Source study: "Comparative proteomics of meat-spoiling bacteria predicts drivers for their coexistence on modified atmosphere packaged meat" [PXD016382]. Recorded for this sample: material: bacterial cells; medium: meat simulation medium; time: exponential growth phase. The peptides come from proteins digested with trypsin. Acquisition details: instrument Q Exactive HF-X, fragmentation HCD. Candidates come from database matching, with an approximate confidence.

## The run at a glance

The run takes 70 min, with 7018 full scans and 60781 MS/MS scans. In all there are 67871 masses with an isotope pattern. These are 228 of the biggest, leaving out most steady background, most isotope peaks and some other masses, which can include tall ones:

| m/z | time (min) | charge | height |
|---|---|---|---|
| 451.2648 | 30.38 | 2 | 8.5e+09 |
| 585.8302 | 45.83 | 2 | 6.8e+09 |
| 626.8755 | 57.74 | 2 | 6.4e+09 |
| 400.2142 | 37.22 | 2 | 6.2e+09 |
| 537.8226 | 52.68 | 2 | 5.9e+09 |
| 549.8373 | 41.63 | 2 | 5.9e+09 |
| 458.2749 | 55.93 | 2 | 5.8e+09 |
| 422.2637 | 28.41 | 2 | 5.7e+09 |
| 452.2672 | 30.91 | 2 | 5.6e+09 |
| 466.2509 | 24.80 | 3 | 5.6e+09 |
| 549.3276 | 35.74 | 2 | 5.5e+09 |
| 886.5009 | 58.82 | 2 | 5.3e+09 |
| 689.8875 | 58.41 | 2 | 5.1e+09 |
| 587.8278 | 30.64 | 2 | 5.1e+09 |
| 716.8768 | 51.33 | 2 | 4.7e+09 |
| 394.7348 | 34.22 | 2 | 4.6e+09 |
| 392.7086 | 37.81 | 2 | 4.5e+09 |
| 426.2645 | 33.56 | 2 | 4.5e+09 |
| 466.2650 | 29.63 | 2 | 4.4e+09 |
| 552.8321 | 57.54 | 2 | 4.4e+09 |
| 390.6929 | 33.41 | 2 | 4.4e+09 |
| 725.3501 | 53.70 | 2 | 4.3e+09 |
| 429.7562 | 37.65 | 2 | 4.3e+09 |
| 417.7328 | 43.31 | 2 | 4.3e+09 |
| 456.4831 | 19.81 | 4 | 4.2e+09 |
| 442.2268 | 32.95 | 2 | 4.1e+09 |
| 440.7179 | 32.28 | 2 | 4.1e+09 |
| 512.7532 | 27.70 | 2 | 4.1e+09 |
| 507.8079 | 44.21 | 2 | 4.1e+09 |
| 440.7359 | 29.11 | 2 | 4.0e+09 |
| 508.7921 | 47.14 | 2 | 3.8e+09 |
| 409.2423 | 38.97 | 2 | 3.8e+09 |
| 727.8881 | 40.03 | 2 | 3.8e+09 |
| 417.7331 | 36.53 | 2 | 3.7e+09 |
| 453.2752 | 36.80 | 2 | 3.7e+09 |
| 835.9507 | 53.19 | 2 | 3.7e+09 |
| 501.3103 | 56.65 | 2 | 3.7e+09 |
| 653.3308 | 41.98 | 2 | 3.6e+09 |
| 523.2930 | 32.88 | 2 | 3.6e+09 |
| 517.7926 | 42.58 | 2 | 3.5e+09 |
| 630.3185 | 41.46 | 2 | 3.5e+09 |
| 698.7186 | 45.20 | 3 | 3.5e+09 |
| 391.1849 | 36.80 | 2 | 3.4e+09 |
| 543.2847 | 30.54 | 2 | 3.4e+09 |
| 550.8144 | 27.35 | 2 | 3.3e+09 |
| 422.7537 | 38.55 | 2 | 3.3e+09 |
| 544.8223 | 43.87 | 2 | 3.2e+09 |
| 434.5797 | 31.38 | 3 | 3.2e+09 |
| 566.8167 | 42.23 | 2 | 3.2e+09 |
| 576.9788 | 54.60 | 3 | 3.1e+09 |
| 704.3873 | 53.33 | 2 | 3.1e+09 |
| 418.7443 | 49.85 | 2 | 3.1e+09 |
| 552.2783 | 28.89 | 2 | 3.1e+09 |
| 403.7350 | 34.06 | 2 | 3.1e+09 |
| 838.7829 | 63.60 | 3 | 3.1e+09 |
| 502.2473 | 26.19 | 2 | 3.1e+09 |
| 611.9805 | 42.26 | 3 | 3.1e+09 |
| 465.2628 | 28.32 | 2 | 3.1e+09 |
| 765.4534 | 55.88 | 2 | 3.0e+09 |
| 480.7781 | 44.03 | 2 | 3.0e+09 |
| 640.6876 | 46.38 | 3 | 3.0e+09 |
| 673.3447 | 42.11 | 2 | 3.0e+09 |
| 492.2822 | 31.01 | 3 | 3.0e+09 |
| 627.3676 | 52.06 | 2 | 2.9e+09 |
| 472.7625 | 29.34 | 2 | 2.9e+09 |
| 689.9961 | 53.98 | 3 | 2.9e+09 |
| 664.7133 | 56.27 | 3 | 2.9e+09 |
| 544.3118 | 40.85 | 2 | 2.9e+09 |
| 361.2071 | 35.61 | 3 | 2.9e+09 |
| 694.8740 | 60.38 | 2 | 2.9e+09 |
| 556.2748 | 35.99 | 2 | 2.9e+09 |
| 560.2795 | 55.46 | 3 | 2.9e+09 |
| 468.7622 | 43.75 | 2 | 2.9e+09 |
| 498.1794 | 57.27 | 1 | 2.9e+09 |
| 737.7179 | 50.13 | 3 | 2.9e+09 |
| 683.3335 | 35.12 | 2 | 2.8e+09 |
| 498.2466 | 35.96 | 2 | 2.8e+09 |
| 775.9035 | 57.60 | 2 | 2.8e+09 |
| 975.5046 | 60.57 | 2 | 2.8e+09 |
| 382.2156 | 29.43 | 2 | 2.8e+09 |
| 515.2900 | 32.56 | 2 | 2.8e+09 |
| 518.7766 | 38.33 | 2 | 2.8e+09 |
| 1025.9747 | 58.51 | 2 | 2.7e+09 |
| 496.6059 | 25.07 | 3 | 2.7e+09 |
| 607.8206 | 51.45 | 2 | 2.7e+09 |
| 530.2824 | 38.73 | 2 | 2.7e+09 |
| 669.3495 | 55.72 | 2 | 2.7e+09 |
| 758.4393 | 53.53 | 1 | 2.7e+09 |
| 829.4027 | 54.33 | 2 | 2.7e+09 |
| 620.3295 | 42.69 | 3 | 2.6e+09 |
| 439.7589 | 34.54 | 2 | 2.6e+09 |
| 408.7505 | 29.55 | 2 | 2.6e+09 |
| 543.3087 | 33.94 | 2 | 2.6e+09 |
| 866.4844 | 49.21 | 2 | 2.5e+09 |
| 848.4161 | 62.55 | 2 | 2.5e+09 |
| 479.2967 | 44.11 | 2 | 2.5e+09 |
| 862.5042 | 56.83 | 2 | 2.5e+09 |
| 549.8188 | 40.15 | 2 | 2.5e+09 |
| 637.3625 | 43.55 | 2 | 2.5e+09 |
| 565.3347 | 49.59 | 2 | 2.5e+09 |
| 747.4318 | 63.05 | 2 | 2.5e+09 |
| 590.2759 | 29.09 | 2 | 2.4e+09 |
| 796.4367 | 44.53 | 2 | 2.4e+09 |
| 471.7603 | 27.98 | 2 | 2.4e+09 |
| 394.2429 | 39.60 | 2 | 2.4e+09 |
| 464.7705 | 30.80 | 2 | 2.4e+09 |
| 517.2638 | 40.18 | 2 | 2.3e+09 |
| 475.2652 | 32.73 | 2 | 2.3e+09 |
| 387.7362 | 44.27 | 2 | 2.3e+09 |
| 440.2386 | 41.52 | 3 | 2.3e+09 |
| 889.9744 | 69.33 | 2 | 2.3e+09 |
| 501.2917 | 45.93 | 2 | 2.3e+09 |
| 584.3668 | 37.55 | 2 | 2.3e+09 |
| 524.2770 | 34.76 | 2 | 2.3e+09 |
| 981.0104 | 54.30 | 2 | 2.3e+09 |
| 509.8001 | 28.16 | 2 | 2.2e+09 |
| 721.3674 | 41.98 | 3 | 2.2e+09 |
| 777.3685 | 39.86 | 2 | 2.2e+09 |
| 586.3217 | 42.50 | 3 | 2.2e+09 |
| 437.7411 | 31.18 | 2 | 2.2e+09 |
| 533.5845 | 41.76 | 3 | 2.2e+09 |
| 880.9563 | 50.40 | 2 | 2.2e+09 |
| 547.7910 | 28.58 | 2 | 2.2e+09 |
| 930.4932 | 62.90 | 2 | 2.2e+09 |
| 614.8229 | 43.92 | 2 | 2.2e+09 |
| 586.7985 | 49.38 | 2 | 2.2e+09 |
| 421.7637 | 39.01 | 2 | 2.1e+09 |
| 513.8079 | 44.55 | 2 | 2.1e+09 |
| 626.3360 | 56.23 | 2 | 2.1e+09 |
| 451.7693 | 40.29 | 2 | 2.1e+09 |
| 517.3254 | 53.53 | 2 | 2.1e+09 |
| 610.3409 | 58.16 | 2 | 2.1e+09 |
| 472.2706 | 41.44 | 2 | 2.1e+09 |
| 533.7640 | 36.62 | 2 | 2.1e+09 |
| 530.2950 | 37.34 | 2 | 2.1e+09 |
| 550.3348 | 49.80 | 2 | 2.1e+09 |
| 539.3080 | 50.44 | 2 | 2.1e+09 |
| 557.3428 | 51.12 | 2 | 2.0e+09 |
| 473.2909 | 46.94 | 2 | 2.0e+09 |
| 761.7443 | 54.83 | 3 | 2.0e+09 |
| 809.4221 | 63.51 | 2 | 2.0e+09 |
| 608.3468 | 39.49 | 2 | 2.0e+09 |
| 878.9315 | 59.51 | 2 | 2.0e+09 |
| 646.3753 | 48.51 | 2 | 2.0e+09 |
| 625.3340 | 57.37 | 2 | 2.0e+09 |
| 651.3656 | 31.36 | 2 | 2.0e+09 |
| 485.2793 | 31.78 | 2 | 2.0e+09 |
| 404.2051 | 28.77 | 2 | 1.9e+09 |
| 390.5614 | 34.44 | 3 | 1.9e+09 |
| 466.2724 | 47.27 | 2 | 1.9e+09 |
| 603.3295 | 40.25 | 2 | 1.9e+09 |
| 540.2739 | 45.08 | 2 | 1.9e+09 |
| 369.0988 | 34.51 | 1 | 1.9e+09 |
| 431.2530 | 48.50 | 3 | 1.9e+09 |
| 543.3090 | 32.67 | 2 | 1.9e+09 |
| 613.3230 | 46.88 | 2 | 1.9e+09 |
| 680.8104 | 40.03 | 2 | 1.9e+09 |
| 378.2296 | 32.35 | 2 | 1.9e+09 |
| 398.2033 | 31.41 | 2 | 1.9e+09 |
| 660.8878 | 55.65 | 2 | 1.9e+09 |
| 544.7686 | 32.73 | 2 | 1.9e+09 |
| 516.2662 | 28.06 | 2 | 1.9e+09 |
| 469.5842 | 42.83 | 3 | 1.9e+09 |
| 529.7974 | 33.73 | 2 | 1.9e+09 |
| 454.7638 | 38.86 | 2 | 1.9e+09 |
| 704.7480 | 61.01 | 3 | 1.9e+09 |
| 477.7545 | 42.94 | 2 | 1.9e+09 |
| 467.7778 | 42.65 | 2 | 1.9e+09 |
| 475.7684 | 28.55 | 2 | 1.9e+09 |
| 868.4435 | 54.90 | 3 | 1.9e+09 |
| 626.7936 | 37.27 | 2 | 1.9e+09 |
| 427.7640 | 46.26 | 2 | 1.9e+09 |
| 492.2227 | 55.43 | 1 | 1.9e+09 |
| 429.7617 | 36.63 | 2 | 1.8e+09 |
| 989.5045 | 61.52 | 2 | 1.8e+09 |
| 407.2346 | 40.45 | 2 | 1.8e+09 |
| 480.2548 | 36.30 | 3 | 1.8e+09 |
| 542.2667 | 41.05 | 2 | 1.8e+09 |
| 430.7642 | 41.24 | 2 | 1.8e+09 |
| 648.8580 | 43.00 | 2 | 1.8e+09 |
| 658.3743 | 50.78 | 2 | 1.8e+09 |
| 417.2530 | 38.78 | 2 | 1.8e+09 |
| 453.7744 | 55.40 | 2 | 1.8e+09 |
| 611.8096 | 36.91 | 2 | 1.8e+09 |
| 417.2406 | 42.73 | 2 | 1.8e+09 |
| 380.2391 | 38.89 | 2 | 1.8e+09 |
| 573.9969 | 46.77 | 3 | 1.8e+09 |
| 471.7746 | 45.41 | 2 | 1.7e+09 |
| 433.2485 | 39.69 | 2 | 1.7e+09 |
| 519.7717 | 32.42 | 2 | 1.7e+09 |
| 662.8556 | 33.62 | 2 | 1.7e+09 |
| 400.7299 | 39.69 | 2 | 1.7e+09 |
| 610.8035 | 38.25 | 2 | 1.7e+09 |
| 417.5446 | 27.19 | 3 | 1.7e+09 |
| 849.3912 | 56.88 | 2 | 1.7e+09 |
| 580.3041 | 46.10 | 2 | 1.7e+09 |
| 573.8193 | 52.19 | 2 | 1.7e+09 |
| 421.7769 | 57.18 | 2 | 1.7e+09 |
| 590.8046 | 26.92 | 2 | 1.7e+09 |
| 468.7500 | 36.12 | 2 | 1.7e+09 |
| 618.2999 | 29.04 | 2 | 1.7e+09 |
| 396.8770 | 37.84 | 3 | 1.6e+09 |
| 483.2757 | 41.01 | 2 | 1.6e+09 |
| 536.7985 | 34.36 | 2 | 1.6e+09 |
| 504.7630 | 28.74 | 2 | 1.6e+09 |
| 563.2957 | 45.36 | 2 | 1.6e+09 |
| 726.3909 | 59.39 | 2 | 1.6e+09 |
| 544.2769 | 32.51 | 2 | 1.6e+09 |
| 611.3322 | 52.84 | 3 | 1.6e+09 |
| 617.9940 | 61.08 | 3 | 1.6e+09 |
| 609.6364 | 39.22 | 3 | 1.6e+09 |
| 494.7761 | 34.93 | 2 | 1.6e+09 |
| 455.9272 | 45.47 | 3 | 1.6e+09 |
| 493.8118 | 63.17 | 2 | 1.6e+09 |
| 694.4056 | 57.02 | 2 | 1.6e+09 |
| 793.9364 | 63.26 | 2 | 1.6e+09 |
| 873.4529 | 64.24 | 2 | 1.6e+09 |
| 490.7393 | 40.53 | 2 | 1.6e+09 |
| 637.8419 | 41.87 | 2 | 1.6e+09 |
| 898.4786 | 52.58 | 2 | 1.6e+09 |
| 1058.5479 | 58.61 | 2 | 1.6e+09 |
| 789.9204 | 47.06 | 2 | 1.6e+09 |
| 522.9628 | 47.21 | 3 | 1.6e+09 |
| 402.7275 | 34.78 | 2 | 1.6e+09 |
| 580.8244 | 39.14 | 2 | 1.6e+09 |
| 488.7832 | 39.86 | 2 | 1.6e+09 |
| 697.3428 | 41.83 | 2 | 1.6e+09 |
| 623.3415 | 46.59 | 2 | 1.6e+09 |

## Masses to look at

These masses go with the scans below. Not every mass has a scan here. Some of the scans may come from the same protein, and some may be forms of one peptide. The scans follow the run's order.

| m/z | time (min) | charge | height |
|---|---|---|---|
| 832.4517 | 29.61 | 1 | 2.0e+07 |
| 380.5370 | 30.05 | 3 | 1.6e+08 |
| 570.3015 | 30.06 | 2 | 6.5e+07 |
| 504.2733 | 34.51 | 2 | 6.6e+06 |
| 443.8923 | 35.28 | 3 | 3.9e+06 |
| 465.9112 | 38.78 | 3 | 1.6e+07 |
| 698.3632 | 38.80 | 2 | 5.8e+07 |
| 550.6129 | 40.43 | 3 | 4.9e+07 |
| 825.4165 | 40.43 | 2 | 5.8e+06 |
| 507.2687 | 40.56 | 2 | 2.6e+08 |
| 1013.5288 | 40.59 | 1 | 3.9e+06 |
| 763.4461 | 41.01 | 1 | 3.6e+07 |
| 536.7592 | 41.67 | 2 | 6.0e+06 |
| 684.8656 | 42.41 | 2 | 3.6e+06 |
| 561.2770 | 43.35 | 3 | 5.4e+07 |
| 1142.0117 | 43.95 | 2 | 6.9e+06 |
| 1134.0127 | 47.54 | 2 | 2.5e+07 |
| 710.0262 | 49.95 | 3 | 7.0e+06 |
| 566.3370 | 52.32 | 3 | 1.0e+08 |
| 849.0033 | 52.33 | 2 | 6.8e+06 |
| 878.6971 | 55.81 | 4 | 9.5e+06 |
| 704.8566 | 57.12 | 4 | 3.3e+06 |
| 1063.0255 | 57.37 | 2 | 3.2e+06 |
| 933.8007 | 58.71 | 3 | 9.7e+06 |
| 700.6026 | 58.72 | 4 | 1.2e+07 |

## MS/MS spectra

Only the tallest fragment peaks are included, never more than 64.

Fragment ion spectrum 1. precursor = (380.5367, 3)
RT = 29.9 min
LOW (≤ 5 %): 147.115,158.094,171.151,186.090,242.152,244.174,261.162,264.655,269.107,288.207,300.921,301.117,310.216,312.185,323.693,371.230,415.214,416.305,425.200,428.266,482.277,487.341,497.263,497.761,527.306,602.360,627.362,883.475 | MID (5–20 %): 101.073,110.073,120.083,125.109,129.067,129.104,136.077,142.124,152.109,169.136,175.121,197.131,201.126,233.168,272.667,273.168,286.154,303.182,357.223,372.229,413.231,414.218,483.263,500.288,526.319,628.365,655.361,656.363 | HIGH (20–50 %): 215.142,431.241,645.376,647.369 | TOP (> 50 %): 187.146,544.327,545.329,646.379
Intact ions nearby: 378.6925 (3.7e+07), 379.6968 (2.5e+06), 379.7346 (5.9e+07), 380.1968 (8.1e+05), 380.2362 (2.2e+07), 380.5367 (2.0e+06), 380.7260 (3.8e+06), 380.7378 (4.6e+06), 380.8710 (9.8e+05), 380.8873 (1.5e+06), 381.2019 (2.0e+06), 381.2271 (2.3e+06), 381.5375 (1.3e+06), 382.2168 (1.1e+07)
Peak assignments: y1 = 175.121 | y2 = 312.185 | y3 = 413.231 | y4 = 526.319 | y5 = 655.361 | y7 = 883.475 | b2 = 129.067 | y1-NH3 = 158.094 | y8-H2O++ = 497.263 | y8-NH3++ = 497.761 | a2 = 101.073 | imm H = 110.073
Interpretation: AGQDIELTHR (0.90)
Protein: Transcriptional regulatory protein WalR (KII88_08455, A0AB35G179)

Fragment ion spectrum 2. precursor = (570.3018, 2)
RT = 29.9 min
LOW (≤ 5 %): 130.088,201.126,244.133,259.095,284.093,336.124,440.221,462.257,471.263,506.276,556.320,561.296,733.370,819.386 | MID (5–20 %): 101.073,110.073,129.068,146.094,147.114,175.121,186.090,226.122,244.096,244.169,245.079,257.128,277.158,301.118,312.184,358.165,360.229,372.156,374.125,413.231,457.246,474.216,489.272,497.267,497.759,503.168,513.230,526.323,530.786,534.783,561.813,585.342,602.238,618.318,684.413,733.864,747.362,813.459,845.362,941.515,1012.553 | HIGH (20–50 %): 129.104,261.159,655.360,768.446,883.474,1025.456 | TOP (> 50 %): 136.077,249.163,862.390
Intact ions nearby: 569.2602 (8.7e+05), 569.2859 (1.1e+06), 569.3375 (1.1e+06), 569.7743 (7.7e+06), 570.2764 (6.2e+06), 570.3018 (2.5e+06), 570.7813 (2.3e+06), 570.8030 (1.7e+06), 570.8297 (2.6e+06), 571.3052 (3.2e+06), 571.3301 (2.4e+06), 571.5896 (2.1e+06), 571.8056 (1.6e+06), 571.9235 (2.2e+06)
The same neutral mass as scan 1, at another charge and at about the same time. Shared peaks include scan 1's b2, y1, y2, y3, y5 and y7.
Peak assignments: y1 = 175.121 | y2 = 312.184 | y3 = 413.231 | y5 = 655.360 | y6 = 768.446 | y7 = 883.474 | y8++ = 506.276 | y9++ = 534.783 | b2 = 129.068 | b3 = 257.128 | b4 = 372.156 | y8-H2O++ = 497.267 | y8-NH3++ = 497.759 | a2 = 101.073 | prec-H2O++ = 561.296 | int. GQD = 301.118 | int. DIE = 358.165 | imm H = 110.073
Interpretation: AGQDIELTHR (0.99)
Protein: Transcriptional regulatory protein WalR (KII88_08455, A0AB35G179)
Apparently also in the isolation window: IYNEEEVNK (2+), giving y1 = 147.114 | y2 = 261.159 | b2 = 277.158 | y3 = 360.229 | y4 = 489.272 | y5 = 618.318 | y6 = 747.362

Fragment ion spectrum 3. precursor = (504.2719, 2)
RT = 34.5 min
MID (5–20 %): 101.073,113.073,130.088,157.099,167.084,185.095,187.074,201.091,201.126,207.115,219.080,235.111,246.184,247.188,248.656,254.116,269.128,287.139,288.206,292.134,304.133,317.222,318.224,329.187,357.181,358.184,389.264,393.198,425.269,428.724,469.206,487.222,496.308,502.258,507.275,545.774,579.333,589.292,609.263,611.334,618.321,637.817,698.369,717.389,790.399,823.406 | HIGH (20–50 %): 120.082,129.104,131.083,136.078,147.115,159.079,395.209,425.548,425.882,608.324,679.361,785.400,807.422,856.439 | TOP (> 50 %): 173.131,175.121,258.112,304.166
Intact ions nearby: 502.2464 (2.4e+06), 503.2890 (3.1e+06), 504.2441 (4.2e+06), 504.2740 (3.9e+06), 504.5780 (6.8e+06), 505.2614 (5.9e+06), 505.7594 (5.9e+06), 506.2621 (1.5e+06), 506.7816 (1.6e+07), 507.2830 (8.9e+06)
Peak assignments: y1 = 175.121 | y5 = 507.275 | y6 = 608.324 | y7 = 679.361 | y8 = 807.422 | b2 = 201.126 | b3 = 329.187 | y8-NH3 = 790.399 | y8-H2O++ = 395.209 | a2 = 173.131 | int. ATGG = 287.139 | imm Q = 101.073 | imm F = 120.082
Interpretation: SIQATGGFAR (0.99)
Protein: Gluconokinase (gntK, A0AB35G0H5)

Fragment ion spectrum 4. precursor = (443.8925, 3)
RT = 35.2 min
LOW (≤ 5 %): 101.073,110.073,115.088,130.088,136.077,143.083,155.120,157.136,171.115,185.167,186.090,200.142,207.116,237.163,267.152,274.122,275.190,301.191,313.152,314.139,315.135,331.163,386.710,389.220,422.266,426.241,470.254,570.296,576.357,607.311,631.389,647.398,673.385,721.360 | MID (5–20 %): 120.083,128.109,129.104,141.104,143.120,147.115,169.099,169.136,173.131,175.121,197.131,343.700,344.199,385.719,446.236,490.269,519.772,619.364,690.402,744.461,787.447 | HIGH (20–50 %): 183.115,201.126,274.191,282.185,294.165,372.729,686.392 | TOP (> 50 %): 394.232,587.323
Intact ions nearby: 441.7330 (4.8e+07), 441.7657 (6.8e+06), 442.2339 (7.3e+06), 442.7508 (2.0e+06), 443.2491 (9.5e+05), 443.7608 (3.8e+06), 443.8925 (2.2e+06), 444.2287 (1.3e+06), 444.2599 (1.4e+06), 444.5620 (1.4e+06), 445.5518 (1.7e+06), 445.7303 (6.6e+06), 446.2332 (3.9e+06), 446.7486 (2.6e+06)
Peak assignments: y1 = 175.121 | y3++ = 207.116 | y4 = 470.254 | y5 = 607.311 | y6 = 721.360 | y8++ = 446.236 | y9++ = 519.772 | b3-H2O = 274.122 | imm H = 110.073 | imm F = 120.083
Interpretation: GSFFGLNHGHTR (0.90)
Protein: Gluconokinase (gntK, A0AB35G0H5)

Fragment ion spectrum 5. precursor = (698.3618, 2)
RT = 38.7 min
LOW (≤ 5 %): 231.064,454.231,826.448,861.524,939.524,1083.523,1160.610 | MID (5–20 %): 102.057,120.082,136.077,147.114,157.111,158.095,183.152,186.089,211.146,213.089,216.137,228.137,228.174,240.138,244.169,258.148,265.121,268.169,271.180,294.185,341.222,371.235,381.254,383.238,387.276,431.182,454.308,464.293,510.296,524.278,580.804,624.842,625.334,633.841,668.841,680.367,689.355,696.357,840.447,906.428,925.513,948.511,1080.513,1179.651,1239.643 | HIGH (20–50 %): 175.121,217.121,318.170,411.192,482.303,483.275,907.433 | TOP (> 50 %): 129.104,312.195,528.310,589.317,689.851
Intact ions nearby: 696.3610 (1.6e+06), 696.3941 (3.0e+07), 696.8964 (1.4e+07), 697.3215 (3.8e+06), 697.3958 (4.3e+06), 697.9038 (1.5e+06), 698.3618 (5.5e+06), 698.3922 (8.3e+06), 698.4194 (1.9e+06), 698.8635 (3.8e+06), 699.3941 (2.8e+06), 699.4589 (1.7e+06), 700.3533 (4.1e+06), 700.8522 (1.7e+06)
Peak assignments: y4 = 431.182 | y9 = 1083.523 | b6 = 696.357 | b8++ = 483.275 | b10++ = 589.317 | b8-NH3 = 948.511 | b10-NH3++ = 580.804 | prec-H2O++ = 689.355 | prec-NH3++ = 689.851 | imm E = 102.057 | imm Y = 136.077
Interpretation: RGVGYYLRPDAE (0.90)
Protein: Transcriptional regulatory protein WalR (KII88_08455, A0AB35G179)

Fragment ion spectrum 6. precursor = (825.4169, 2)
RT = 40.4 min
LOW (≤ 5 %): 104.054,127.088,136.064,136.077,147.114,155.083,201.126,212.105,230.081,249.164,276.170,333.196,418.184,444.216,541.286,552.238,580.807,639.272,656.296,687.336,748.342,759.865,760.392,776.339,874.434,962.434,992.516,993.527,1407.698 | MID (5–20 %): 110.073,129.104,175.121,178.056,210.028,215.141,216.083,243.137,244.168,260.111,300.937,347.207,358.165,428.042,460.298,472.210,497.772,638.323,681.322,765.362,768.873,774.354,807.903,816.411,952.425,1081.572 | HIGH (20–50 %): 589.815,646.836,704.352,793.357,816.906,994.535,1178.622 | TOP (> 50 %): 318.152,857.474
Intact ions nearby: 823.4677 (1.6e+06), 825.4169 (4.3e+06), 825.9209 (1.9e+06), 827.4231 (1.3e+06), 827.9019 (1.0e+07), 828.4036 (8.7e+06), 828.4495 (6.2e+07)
Peak assignments: y1 = 175.121 | y2 = 276.170 | y3 = 347.207 | y4 = 460.298 | y7 = 857.474 | y8 = 994.535 | y8++ = 497.772 | y9 = 1081.572 | y9++ = 541.286 | y10 = 1178.622 | y10++ = 589.815 | y11++ = 646.836 | y12 = 1407.698 | y12++ = 704.352 | y13++ = 768.873 | b2 = 243.137 | b3 = 358.165 | b4 = 472.210 | b6 = 656.296 | b7 = 793.357 | y10-H2O++ = 580.807 | y11-NH3++ = 638.323 | y13-H2O++ = 759.865 | b5-NH3 = 552.238 | b6-NH3 = 639.272 | b7-NH3 = 776.339 | a2 = 215.141 | a4 = 444.216 | a7 = 765.362 | prec-H2O++ = 816.411 | prec-NH3++ = 816.906 | int. NP = 212.105 | int. DN = 230.081 | imm H = 110.073
Interpretation: IEDNPSHPNWLATR (0.99)
Protein: Transcriptional regulatory protein WalR (KII88_08455, A0AB35G179)

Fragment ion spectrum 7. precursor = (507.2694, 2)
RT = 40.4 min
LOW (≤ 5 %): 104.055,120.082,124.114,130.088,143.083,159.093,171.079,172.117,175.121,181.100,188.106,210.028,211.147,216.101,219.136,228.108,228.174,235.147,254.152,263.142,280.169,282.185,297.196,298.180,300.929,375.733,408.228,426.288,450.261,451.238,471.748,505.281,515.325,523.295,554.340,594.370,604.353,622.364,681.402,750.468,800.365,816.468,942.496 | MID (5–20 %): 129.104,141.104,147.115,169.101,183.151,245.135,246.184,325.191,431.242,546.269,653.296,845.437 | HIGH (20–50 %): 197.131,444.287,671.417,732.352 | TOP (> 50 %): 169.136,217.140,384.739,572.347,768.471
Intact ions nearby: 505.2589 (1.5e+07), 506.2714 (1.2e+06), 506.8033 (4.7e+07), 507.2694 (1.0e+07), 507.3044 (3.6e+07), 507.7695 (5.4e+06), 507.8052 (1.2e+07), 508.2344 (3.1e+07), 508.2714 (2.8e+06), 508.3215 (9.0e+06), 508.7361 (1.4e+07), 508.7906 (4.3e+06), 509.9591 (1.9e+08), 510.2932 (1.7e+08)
Peak assignments: y1 = 175.121 | y4 = 431.242 | y5 = 546.269 | y6 = 732.352 | y7 = 845.437 | y8 = 942.496 | y8++ = 471.748 | b2 = 169.101 | b3 = 282.185 | a2 = 141.104 | imm W = 159.093
Interpretation: APIWDANAR (0.90)
Protein: Gluconokinase (gntK, A0AB35G0H5)

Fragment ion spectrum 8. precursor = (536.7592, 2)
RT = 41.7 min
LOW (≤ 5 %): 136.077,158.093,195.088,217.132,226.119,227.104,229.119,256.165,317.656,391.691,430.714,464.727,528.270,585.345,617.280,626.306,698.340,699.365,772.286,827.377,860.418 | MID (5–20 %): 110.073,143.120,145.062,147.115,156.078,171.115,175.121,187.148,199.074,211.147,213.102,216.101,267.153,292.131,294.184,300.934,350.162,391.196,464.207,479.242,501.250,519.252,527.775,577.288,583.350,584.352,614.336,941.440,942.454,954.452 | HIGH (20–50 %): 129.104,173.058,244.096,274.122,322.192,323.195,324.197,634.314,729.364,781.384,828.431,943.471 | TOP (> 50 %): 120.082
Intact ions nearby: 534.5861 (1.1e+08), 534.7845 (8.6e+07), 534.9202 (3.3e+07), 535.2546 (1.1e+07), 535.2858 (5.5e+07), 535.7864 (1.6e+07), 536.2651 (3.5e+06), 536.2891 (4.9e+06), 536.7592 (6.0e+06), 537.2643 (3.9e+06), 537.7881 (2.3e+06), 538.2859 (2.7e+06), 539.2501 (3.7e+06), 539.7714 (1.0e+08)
Compared with scan 4, the neutral mass is about 257.15 Da lighter. Shifted by that mass, divided by the ion's charge: scan 4's y4 to 213.102 (y2 here), y5 to 350.162 (y3 here), y6 to 464.207 (y4 here), y8++ to 317.656 (y6++ here), y9++ to 391.196 (y7++ here).
Peak assignments: y1 = 156.078 | y2 = 213.102 | y3 = 350.162 | y4 = 464.207 | y5 = 577.288 | y6 = 634.314 | y6++ = 317.656 | y7 = 781.384 | y7++ = 391.196 | y8++ = 464.727 | b2 = 145.062 | b3 = 292.131 | b8 = 860.418 | b8++ = 430.714 | y2-H2O = 195.088 | y6-NH3 = 617.280 | b3-H2O = 274.122 | imm H = 110.073 | imm F = 120.082
Interpretation: GSFFGLNHGH (0.99)
Protein: Gluconokinase (gntK, A0AB35G0H5)

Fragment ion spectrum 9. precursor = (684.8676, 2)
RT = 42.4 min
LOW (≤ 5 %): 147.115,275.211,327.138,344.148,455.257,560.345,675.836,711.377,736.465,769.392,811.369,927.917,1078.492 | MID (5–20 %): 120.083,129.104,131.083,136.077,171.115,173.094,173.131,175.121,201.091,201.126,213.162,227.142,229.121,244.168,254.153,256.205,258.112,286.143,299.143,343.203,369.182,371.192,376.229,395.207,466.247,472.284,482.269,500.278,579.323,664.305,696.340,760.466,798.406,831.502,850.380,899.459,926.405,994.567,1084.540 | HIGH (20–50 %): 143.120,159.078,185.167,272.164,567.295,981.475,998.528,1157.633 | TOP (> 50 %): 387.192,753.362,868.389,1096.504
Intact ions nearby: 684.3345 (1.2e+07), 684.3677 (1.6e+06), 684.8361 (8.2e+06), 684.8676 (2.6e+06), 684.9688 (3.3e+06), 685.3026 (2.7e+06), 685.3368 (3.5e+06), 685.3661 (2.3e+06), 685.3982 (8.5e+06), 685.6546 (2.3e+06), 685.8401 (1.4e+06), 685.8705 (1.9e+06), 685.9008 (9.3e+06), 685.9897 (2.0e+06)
Peak assignments: y1 = 147.115 | y7 = 711.377 | y8 = 798.406 | y9 = 899.459 | y10 = 998.528 | b2 = 201.091 | b3 = 258.112 | y1-H2O = 129.104 | y2-NH3 = 201.126 | a2 = 173.094 | imm F = 120.083
Interpretation: AEGIVTSASSFTAK (0.90)
Protein: Glycoside-pentoside-hexuronide (GPH):cation symporter (KII88_00380, A0AB35FX39)
Apparently also in the isolation window: TGIDIDGETAGYR (2+), giving b2 = 159.078 | y1 = 175.121 | b3 = 272.164 | b4 = 387.192 | y3 = 395.207 | y4 = 466.247 | b5 = 500.278 | y5 = 567.295 | y6 = 696.340 | y7 = 753.362 | y8 = 868.389 | y9 = 981.475 | y10 = 1096.504

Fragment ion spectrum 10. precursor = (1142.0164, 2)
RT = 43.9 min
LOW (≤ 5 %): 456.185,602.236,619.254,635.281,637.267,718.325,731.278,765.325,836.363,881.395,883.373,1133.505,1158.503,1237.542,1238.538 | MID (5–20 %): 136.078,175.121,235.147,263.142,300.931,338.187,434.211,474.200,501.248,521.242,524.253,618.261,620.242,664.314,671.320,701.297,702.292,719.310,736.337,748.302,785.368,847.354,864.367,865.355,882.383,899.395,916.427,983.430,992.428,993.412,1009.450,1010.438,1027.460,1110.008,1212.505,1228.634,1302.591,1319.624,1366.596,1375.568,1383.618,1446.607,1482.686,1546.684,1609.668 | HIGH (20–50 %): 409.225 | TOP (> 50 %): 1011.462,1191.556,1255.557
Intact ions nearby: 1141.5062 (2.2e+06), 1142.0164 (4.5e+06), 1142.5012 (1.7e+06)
Peak assignments: y1 = 175.121 | y2 = 338.187 | y3 = 409.225 | y4 = 524.253 | y5 = 671.320 | y6 = 785.368 | y8 = 1011.462 | y9 = 1158.503 | y10 = 1255.557 | y11 = 1383.618 | y12 = 1546.684 | y14++ = 881.395 | y17++ = 1010.438 | b2 = 263.142 | b4 = 434.211 | b5 = 521.242 | b6 = 635.281 | b7 = 736.337 | b8 = 899.395 | b9 = 1027.460 | y10-CH4SO = 1191.556 | y10-H2O = 1237.542 | y10-NH3 = 1238.538 | y11-CH4SO = 1319.624 | y11-NH3 = 1366.596 | y12-CH4SO = 1482.686 | y12-NH3++ = 765.325 | b6-NH3 = 618.261 | b7-H2O = 718.325 | b7-NH3 = 719.310 | b9-H2O = 1009.450 | a2 = 235.147 | imm Y = 136.078
Interpretation: YVGNSNTYQPM[+15.9949]PENFDAYR picked at isotope +1 (0.98)
Protein: Gluconokinase (gntK, A0AB35G0H5)

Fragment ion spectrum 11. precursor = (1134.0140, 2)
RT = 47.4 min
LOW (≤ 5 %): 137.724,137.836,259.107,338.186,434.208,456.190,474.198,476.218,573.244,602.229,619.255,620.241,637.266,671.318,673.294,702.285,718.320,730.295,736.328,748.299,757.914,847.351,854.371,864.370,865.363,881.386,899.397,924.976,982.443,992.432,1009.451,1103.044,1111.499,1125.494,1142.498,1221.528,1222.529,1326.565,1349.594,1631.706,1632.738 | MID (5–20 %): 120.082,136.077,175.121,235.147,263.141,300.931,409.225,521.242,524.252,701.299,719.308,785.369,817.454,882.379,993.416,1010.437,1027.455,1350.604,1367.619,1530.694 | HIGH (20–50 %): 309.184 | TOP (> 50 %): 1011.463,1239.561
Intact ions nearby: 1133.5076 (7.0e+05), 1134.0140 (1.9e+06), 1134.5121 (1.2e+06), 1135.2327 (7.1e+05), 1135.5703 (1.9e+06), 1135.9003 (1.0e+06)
Peak assignments: y1 = 175.121 | y2 = 338.186 | y3 = 409.225 | y4 = 524.252 | y5 = 671.318 | y6 = 785.369 | y8 = 1011.463 | y9 = 1142.498 | y10 = 1239.561 | y11 = 1367.619 | y12 = 1530.694 | y13 = 1631.706 | b2 = 263.141 | b4 = 434.208 | b5 = 521.242 | b7 = 736.328 | b8 = 899.397 | b9 = 1027.455 | y9-NH3 = 1125.494 | y10-H2O = 1221.528 | y10-NH3 = 1222.529 | y11-H2O = 1349.594 | y11-NH3 = 1350.604 | y14-H2O++ = 864.370 | b7-H2O = 718.320 | b7-NH3 = 719.308 | b8-H2O = 881.386 | b8-NH3 = 882.379 | b9-H2O = 1009.451 | b9-NH3 = 1010.437 | a2 = 235.147 | int. GNS = 259.107 | imm F = 120.082 | imm Y = 136.077
Interpretation: YVGNSNTYQPMPENFDAYR picked at isotope +1 (0.99)
Protein: Gluconokinase (gntK, A0AB35G0H5)

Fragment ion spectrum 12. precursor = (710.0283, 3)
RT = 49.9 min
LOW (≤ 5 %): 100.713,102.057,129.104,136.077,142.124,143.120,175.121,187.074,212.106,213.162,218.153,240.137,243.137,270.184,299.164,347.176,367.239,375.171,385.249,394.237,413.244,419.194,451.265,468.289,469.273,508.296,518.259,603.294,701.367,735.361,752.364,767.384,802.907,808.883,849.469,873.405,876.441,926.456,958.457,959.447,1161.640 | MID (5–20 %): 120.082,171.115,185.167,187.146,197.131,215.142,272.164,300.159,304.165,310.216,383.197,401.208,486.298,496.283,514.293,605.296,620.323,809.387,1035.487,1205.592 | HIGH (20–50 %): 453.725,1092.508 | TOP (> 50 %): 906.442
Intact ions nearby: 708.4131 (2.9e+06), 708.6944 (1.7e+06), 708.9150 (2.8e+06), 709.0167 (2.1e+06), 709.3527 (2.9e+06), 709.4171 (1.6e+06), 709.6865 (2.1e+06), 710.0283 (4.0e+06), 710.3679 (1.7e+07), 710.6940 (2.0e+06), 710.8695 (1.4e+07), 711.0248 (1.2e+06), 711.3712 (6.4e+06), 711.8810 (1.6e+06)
Peak assignments: y1 = 175.121 | y5 = 620.323 | y7 = 849.469 | y13++ = 735.361 | y14++ = 808.883 | y15++ = 873.405 | y17++ = 958.457 | b2 = 213.162 | b3 = 270.184 | y5-NH3 = 603.294 | y17-CH4SO++ = 926.456 | a2 = 185.167 | imm E = 102.057 | imm F = 120.082 | imm Y = 136.077
Interpretation: VLGLEM[+15.9949]GADDYVTKPFSNR (0.90)
Protein: Transcriptional regulatory protein WalR (KII88_08455, A0AB35G179)
Apparently also in the isolation window: LTLGEPGFSVDER (2+), giving b2 = 215.142 | y2 = 304.165 | b4 = 385.249 | y3 = 419.194 | b5 = 514.293 | y5 = 605.296 | y6 = 752.364 | y7 = 809.387 | y8 = 906.442 | y9 = 1035.487 | y10 = 1092.508 | y11 = 1205.592

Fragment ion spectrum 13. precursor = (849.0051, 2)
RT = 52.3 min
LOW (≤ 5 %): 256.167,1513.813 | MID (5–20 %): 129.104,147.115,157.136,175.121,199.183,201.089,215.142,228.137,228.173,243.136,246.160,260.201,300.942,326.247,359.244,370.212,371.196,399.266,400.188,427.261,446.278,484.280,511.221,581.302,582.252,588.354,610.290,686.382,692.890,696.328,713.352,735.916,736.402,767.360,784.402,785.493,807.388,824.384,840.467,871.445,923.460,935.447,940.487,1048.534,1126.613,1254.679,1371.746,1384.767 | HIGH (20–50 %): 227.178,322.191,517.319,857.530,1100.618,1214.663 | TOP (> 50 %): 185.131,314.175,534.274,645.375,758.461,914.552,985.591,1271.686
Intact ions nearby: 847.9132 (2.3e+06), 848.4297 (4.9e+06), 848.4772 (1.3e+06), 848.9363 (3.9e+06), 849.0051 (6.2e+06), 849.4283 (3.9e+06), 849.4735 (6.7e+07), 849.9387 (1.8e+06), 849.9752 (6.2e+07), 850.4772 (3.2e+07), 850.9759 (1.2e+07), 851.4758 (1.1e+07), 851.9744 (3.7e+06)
Peak assignments: y1 = 147.115 | y2 = 260.201 | y7 = 785.493 | y12 = 1371.746 | y12++ = 686.382 | y13++ = 735.916 | b2 = 227.178 | b3 = 326.247 | y1-H2O = 129.104 | y11-H2O = 1254.679 | a2 = 199.183
Interpretation: ILVVDDEKPISDIIK (0.90)
Protein: Transcriptional regulatory protein WalR (KII88_08455, A0AB35G179)
Apparently also in the isolation window: LAELGNDAGVIGAASLAR (2+), giving y1 = 175.121 | b2 = 185.131 | y2 = 246.160 | b3 = 314.175 | y3 = 359.244 | b4 = 427.261 | y4 = 446.278 | b5 = 484.280 | y5 = 517.319 | y6 = 588.354 | y7 = 645.375 | b7 = 713.352 | y8 = 758.461 | y9 = 857.530 | y10 = 914.552 | b10 = 940.487 | y11 = 985.591 | y12 = 1100.618 | y13 = 1214.663 | y14 = 1271.686 | y15 = 1384.767 | y16 = 1513.813

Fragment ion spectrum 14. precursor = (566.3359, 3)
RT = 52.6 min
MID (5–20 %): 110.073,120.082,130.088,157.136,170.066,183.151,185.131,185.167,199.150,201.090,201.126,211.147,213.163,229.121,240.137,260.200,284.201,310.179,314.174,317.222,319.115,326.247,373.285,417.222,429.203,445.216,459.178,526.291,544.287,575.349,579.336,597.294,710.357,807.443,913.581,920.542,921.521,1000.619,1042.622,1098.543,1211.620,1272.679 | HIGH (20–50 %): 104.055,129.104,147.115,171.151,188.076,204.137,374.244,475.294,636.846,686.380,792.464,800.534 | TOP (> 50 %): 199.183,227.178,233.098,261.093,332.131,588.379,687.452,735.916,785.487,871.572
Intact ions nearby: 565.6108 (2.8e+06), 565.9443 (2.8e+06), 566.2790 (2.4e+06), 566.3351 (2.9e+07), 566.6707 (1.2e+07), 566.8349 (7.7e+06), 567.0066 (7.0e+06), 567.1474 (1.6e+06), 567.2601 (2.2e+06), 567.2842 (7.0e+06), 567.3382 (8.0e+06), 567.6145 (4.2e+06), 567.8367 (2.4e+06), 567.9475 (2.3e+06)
The same neutral mass as scan 13, at another charge and at about the same time. The peaks in common include that scan's b2, b3, y1, y2, y7, y12++ and y13++.
Peak assignments: y1 = 147.115 | y2 = 260.200 | y3 = 373.285 | y5 = 575.349 | y7 = 785.487 | y8 = 913.581 | y9 = 1042.622 | y10++ = 579.336 | y11 = 1272.679 | y11++ = 636.846 | y12++ = 686.380 | y13++ = 735.916 | y14++ = 792.464 | b2 = 227.178 | b3 = 326.247 | y1-H2O = 129.104 | y1-NH3 = 130.088 | a2 = 199.183 | int. VVD = 314.174 | int. VVDD = 429.203 | int. VDDE = 459.178 | int. PISDI = 526.291
Interpretation: ILVVDDEKPISDIIK (0.99)
Protein: Transcriptional regulatory protein WalR (KII88_08455, A0AB35G179)

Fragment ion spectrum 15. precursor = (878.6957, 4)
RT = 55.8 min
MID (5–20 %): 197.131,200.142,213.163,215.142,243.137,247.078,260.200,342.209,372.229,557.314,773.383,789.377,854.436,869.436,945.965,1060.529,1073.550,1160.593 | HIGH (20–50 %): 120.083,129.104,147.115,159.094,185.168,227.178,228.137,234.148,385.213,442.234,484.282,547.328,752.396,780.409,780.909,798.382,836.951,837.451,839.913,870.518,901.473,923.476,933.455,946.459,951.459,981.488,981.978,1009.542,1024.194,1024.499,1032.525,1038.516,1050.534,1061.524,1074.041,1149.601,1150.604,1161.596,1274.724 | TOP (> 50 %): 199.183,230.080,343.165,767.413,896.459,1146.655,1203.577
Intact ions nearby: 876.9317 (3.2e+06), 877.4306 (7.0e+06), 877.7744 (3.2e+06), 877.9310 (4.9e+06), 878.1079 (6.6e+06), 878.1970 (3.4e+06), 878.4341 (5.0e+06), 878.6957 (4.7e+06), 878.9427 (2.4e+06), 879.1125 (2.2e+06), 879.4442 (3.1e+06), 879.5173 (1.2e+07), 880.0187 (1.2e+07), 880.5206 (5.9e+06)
Peak assignments: y1 = 147.115 | y2 = 234.148 | y8 = 923.476 | y9 = 1060.529 | y14++ = 780.409 | y15++ = 836.951 | y16++ = 901.473 | b9 = 951.459 | b10 = 1050.534 | b11 = 1149.601 | y1-H2O = 129.104 | b9-H2O = 933.455 | b10-H2O = 1032.525 | y14++ iso1 = 780.909 | y15++ iso1 = 837.451 | y9 iso1 = 1061.524 | b11 iso1 = 1150.604
Interpretation: AVAQHIDESVVN[+0.9840]TDDIELGDLTIHPQAYMVSK picked at isotope +2 (0.65); alternatively AVAQHIDESVVNTDDIELGDLTIHPQAYMVSK picked at isotope +3 (0.25)
A deamidated peptide is hard to tell from a heavier isotope of the unmodified one.
Protein: Transcriptional regulatory protein WalR (KII88_08455, A0AB35G179)

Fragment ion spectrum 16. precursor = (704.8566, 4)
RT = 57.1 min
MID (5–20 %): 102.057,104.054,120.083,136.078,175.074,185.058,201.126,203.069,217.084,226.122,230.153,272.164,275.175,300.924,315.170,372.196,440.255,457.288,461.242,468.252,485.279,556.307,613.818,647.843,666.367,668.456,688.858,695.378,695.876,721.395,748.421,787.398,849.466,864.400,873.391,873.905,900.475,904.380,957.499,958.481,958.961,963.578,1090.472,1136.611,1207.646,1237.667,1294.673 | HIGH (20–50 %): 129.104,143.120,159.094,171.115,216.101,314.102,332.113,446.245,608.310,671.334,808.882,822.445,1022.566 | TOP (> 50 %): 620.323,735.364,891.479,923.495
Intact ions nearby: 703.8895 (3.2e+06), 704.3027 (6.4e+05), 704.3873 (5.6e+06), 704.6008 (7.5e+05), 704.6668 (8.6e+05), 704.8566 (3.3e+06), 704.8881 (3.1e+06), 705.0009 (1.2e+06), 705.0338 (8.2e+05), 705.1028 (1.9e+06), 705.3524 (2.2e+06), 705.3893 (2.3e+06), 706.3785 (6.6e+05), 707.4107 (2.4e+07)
Peak assignments: y5 = 620.323 | y6 = 748.421 | y7 = 849.466 | y9++ = 556.307 | y10++ = 613.818 | y11++ = 671.334 | y13++ = 735.364 | y14++ = 808.882 | b2 = 203.069 | b3 = 332.113 | b7 = 787.398 | b8 = 900.475 | b9 = 957.499 | y15-H2O++ = 864.400 | b2-H2O = 185.058 | b3-H2O = 314.102 | a2 = 175.074 | imm E = 102.057 | imm M = 104.054 | imm F = 120.083 | imm Y = 136.078
Interpretation: DSEIDKVLGLEM[+15.9949]GADDYVTKPFSNR picked at isotope +1 (0.99)
Protein: Transcriptional regulatory protein WalR (KII88_08455, A0AB35G179)

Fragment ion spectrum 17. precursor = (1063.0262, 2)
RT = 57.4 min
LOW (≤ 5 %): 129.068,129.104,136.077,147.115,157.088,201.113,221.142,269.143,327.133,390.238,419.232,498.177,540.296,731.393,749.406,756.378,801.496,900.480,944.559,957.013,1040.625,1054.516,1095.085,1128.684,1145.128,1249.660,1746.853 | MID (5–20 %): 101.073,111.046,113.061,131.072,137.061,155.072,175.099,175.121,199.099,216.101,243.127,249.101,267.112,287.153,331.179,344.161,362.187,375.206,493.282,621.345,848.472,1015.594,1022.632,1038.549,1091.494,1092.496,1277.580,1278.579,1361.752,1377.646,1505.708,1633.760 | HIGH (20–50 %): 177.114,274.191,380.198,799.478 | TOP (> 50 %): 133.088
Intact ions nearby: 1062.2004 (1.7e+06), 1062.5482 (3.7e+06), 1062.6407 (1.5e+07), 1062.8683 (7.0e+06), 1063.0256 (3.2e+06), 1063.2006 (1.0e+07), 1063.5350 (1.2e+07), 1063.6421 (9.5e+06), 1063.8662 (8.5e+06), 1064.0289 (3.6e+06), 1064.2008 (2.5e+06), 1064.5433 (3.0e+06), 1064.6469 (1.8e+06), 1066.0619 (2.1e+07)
Peak assignments: y1 = 175.121 | y2 = 274.191 | y6 = 756.378 | y9 = 1091.494 | y10 = 1277.580 | b2 = 267.112 | b3 = 380.198 | b4 = 493.282 | b5 = 621.345 | b6 = 749.406 | b7 = 848.472 | b2-H2O = 249.101 | b3-H2O = 362.187 | b6-H2O = 731.393 | prec-NH3++ = 1054.516 | imm Q = 101.073 | imm Y = 136.077 | y9 iso1 = 1092.496
Interpretation: EHLLQQVWGYDYFGDVR (0.99)
Protein: Transcriptional regulatory protein WalR (KII88_08455, A0AB35G179)

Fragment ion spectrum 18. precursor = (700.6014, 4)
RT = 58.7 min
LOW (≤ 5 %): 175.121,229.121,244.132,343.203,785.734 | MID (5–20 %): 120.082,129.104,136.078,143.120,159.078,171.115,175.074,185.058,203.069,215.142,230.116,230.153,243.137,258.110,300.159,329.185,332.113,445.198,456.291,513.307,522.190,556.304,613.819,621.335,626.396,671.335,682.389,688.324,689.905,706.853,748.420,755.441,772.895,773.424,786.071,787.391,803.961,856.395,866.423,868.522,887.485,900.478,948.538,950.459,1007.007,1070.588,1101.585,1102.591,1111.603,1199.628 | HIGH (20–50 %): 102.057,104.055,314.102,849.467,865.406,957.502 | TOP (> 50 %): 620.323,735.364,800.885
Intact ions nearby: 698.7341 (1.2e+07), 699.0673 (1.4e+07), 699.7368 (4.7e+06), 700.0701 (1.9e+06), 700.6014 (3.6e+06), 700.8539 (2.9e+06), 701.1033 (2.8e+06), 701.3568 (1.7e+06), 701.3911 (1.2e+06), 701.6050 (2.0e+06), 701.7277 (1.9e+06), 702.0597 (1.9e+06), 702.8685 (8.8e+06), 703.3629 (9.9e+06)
Compared with scan 12, the neutral mass is about 671.31 Da heavier. Shared peaks include that scan's y1, y5, y7 and y13++.
Peak assignments: y1 = 175.121 | y5 = 620.323 | y6 = 748.420 | y7 = 849.467 | y8 = 948.538 | y9 = 1111.603 | y9++ = 556.304 | y10++ = 613.819 | y11++ = 671.335 | y12++ = 706.853 | y13++ = 735.364 | y14++ = 800.885 | y15++ = 865.406 | y17++ = 950.459 | y18++ = 1007.007 | y21+++ = 785.734 | b2 = 203.069 | b3 = 332.113 | b4 = 445.198 | b6 = 688.324 | b7 = 787.391 | b8 = 900.478 | b9 = 957.502 | b10 = 1070.588 | b11 = 1199.628 | y15-H2O++ = 856.395 | b2-H2O = 185.058 | b3-H2O = 314.102 | a2 = 175.074 | int. LG-CO = 143.120 | int. LG = 171.115 | int. EI-CO = 215.142 | int. ID = 229.121 | int. TK = 230.153 | int. EI = 243.137 | int. DK = 244.132 | int. GLE = 300.159 | int. DKV = 343.203 | imm E = 102.057 | imm M = 104.055 | imm F = 120.082 | imm Y = 136.078 | y21+++ iso1 = 786.071
Interpretation: DSEIDKVLGLEMGADDYVTKPFSNR (0.99)
Protein: Transcriptional regulatory protein WalR (KII88_08455, A0AB35G179)

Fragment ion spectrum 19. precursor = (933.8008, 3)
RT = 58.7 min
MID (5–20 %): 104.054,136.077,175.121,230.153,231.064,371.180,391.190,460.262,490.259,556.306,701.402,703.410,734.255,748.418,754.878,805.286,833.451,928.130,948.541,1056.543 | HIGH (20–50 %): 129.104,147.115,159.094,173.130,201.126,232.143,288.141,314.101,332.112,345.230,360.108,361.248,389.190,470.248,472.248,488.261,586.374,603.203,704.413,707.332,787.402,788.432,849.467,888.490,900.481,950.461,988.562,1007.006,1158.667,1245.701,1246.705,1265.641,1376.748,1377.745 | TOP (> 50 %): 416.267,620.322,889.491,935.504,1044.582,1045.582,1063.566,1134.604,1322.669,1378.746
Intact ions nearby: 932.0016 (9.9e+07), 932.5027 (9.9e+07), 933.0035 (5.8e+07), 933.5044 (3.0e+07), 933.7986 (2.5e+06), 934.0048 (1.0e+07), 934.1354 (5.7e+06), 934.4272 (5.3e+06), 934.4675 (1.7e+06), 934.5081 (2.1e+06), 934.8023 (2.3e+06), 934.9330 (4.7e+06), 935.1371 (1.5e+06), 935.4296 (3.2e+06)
The same neutral mass as scan 18, at another charge and at about the same time. Recurring here: scan 18's y1, y5, y6, y7, y8, y9++, y17++ and y18++.
Peak assignments: y1 = 175.121 | y5 = 620.322 | y6 = 748.418 | y7 = 849.467 | y8 = 948.541 | y9++ = 556.306 | y17++ = 950.461 | y18++ = 1007.006 | y19++ = 1056.543 | b3 = 332.112 | b7 = 787.402 | b8 = 900.481 | b3-H2O = 314.101 | b9-H2O++ = 470.248 | prec-NH3+++ = 928.130 | int. KPFS = 460.262 | imm M = 104.054 | imm Y = 136.077
Interpretation: DSEIDKVLGLEMGADDYVTKPFSNR (0.90)
Protein: Transcriptional regulatory protein WalR (KII88_08455, A0AB35G179)
Apparently also in the isolation window: DDEWGMAQFSDGIALGR (2+), giving b2 = 231.064 | y2 = 232.143 | y3 = 345.230 | b3 = 360.108 | y4 = 416.267 | y6 = 586.374 | y7 = 701.402 | b6 = 734.255 | y8 = 788.432 | y9 = 935.504 | y10 = 1063.566 | y11 = 1134.604 | y12 = 1265.641 | y13 = 1322.669

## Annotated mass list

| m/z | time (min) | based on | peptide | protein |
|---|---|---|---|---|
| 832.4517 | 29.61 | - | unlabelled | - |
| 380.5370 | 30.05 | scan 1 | AGQDIELTHR | Transcriptional regulatory protein WalR (A0AB35G179) |
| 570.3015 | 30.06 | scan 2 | AGQDIELTHR | Transcriptional regulatory protein WalR (A0AB35G179) |
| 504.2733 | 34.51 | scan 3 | SIQATGGFAR | gntK |
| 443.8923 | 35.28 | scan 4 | GSFFGLNHGHTR | gntK |
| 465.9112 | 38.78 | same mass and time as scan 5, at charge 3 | RGVGYYLRPDAE | Transcriptional regulatory protein WalR (A0AB35G179) |
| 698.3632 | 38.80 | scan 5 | RGVGYYLRPDAE | Transcriptional regulatory protein WalR (A0AB35G179) |
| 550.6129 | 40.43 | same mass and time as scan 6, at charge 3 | IEDNPSHPNWLATR | Transcriptional regulatory protein WalR (A0AB35G179) |
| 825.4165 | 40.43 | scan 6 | IEDNPSHPNWLATR | Transcriptional regulatory protein WalR (A0AB35G179) |
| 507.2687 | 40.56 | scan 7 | APIWDANAR | gntK |
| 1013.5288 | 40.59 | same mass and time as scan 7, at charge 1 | APIWDANAR | gntK |
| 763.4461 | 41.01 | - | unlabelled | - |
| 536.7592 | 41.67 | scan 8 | GSFFGLNHGH | gntK |
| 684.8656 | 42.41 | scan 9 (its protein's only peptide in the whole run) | AEGIVTSASSFTAK | Glycoside-pentoside-hexuronide (GPH):cation symporter (A0AB35FX39) (rests on one peptide) |
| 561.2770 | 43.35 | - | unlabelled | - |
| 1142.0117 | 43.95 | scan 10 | YVGNSNTYQPM[+15.9949]PENFDAYR picked at isotope +1 | gntK |
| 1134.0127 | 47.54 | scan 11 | YVGNSNTYQPMPENFDAYR picked at isotope +1 | gntK |
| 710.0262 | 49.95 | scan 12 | VLGLEM[+15.9949]GADDYVTKPFSNR | Transcriptional regulatory protein WalR (A0AB35G179) |
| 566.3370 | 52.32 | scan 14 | ILVVDDEKPISDIIK | Transcriptional regulatory protein WalR (A0AB35G179) |
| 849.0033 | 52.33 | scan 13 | ILVVDDEKPISDIIK | Transcriptional regulatory protein WalR (A0AB35G179) |
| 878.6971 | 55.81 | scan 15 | AVAQHIDESVVN[+0.9840]TDDIELGDLTIHPQAYMVSK picked at isotope +2 (uncertain) | Transcriptional regulatory protein WalR (A0AB35G179) |
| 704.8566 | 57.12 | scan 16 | DSEIDKVLGLEM[+15.9949]GADDYVTKPFSNR picked at isotope +1 | Transcriptional regulatory protein WalR (A0AB35G179) |
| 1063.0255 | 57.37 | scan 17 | EHLLQQVWGYDYFGDVR | Transcriptional regulatory protein WalR (A0AB35G179) |
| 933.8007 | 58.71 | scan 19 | DSEIDKVLGLEMGADDYVTKPFSNR | Transcriptional regulatory protein WalR (A0AB35G179) |
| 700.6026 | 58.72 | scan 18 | DSEIDKVLGLEMGADDYVTKPFSNR | Transcriptional regulatory protein WalR (A0AB35G179) |

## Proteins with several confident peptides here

- Scans 1, 2, 5, 6, 12, 13, 14, 15, 16, 17, 18 and 19: 8 peptides of Transcriptional regulatory protein WalR (KII88_08455, A0AB35G179). These scans cover residues 4-18, 82-106, 121-162, 181-197 and 210-235 of its 235 residues.
- Scans 3, 4, 7, 8, 10 and 11: 5 peptides of Gluconokinase (gntK, A0AB35G0H5). These scans cover residues 356-376, 407-416 and 465-483 of its 512 residues.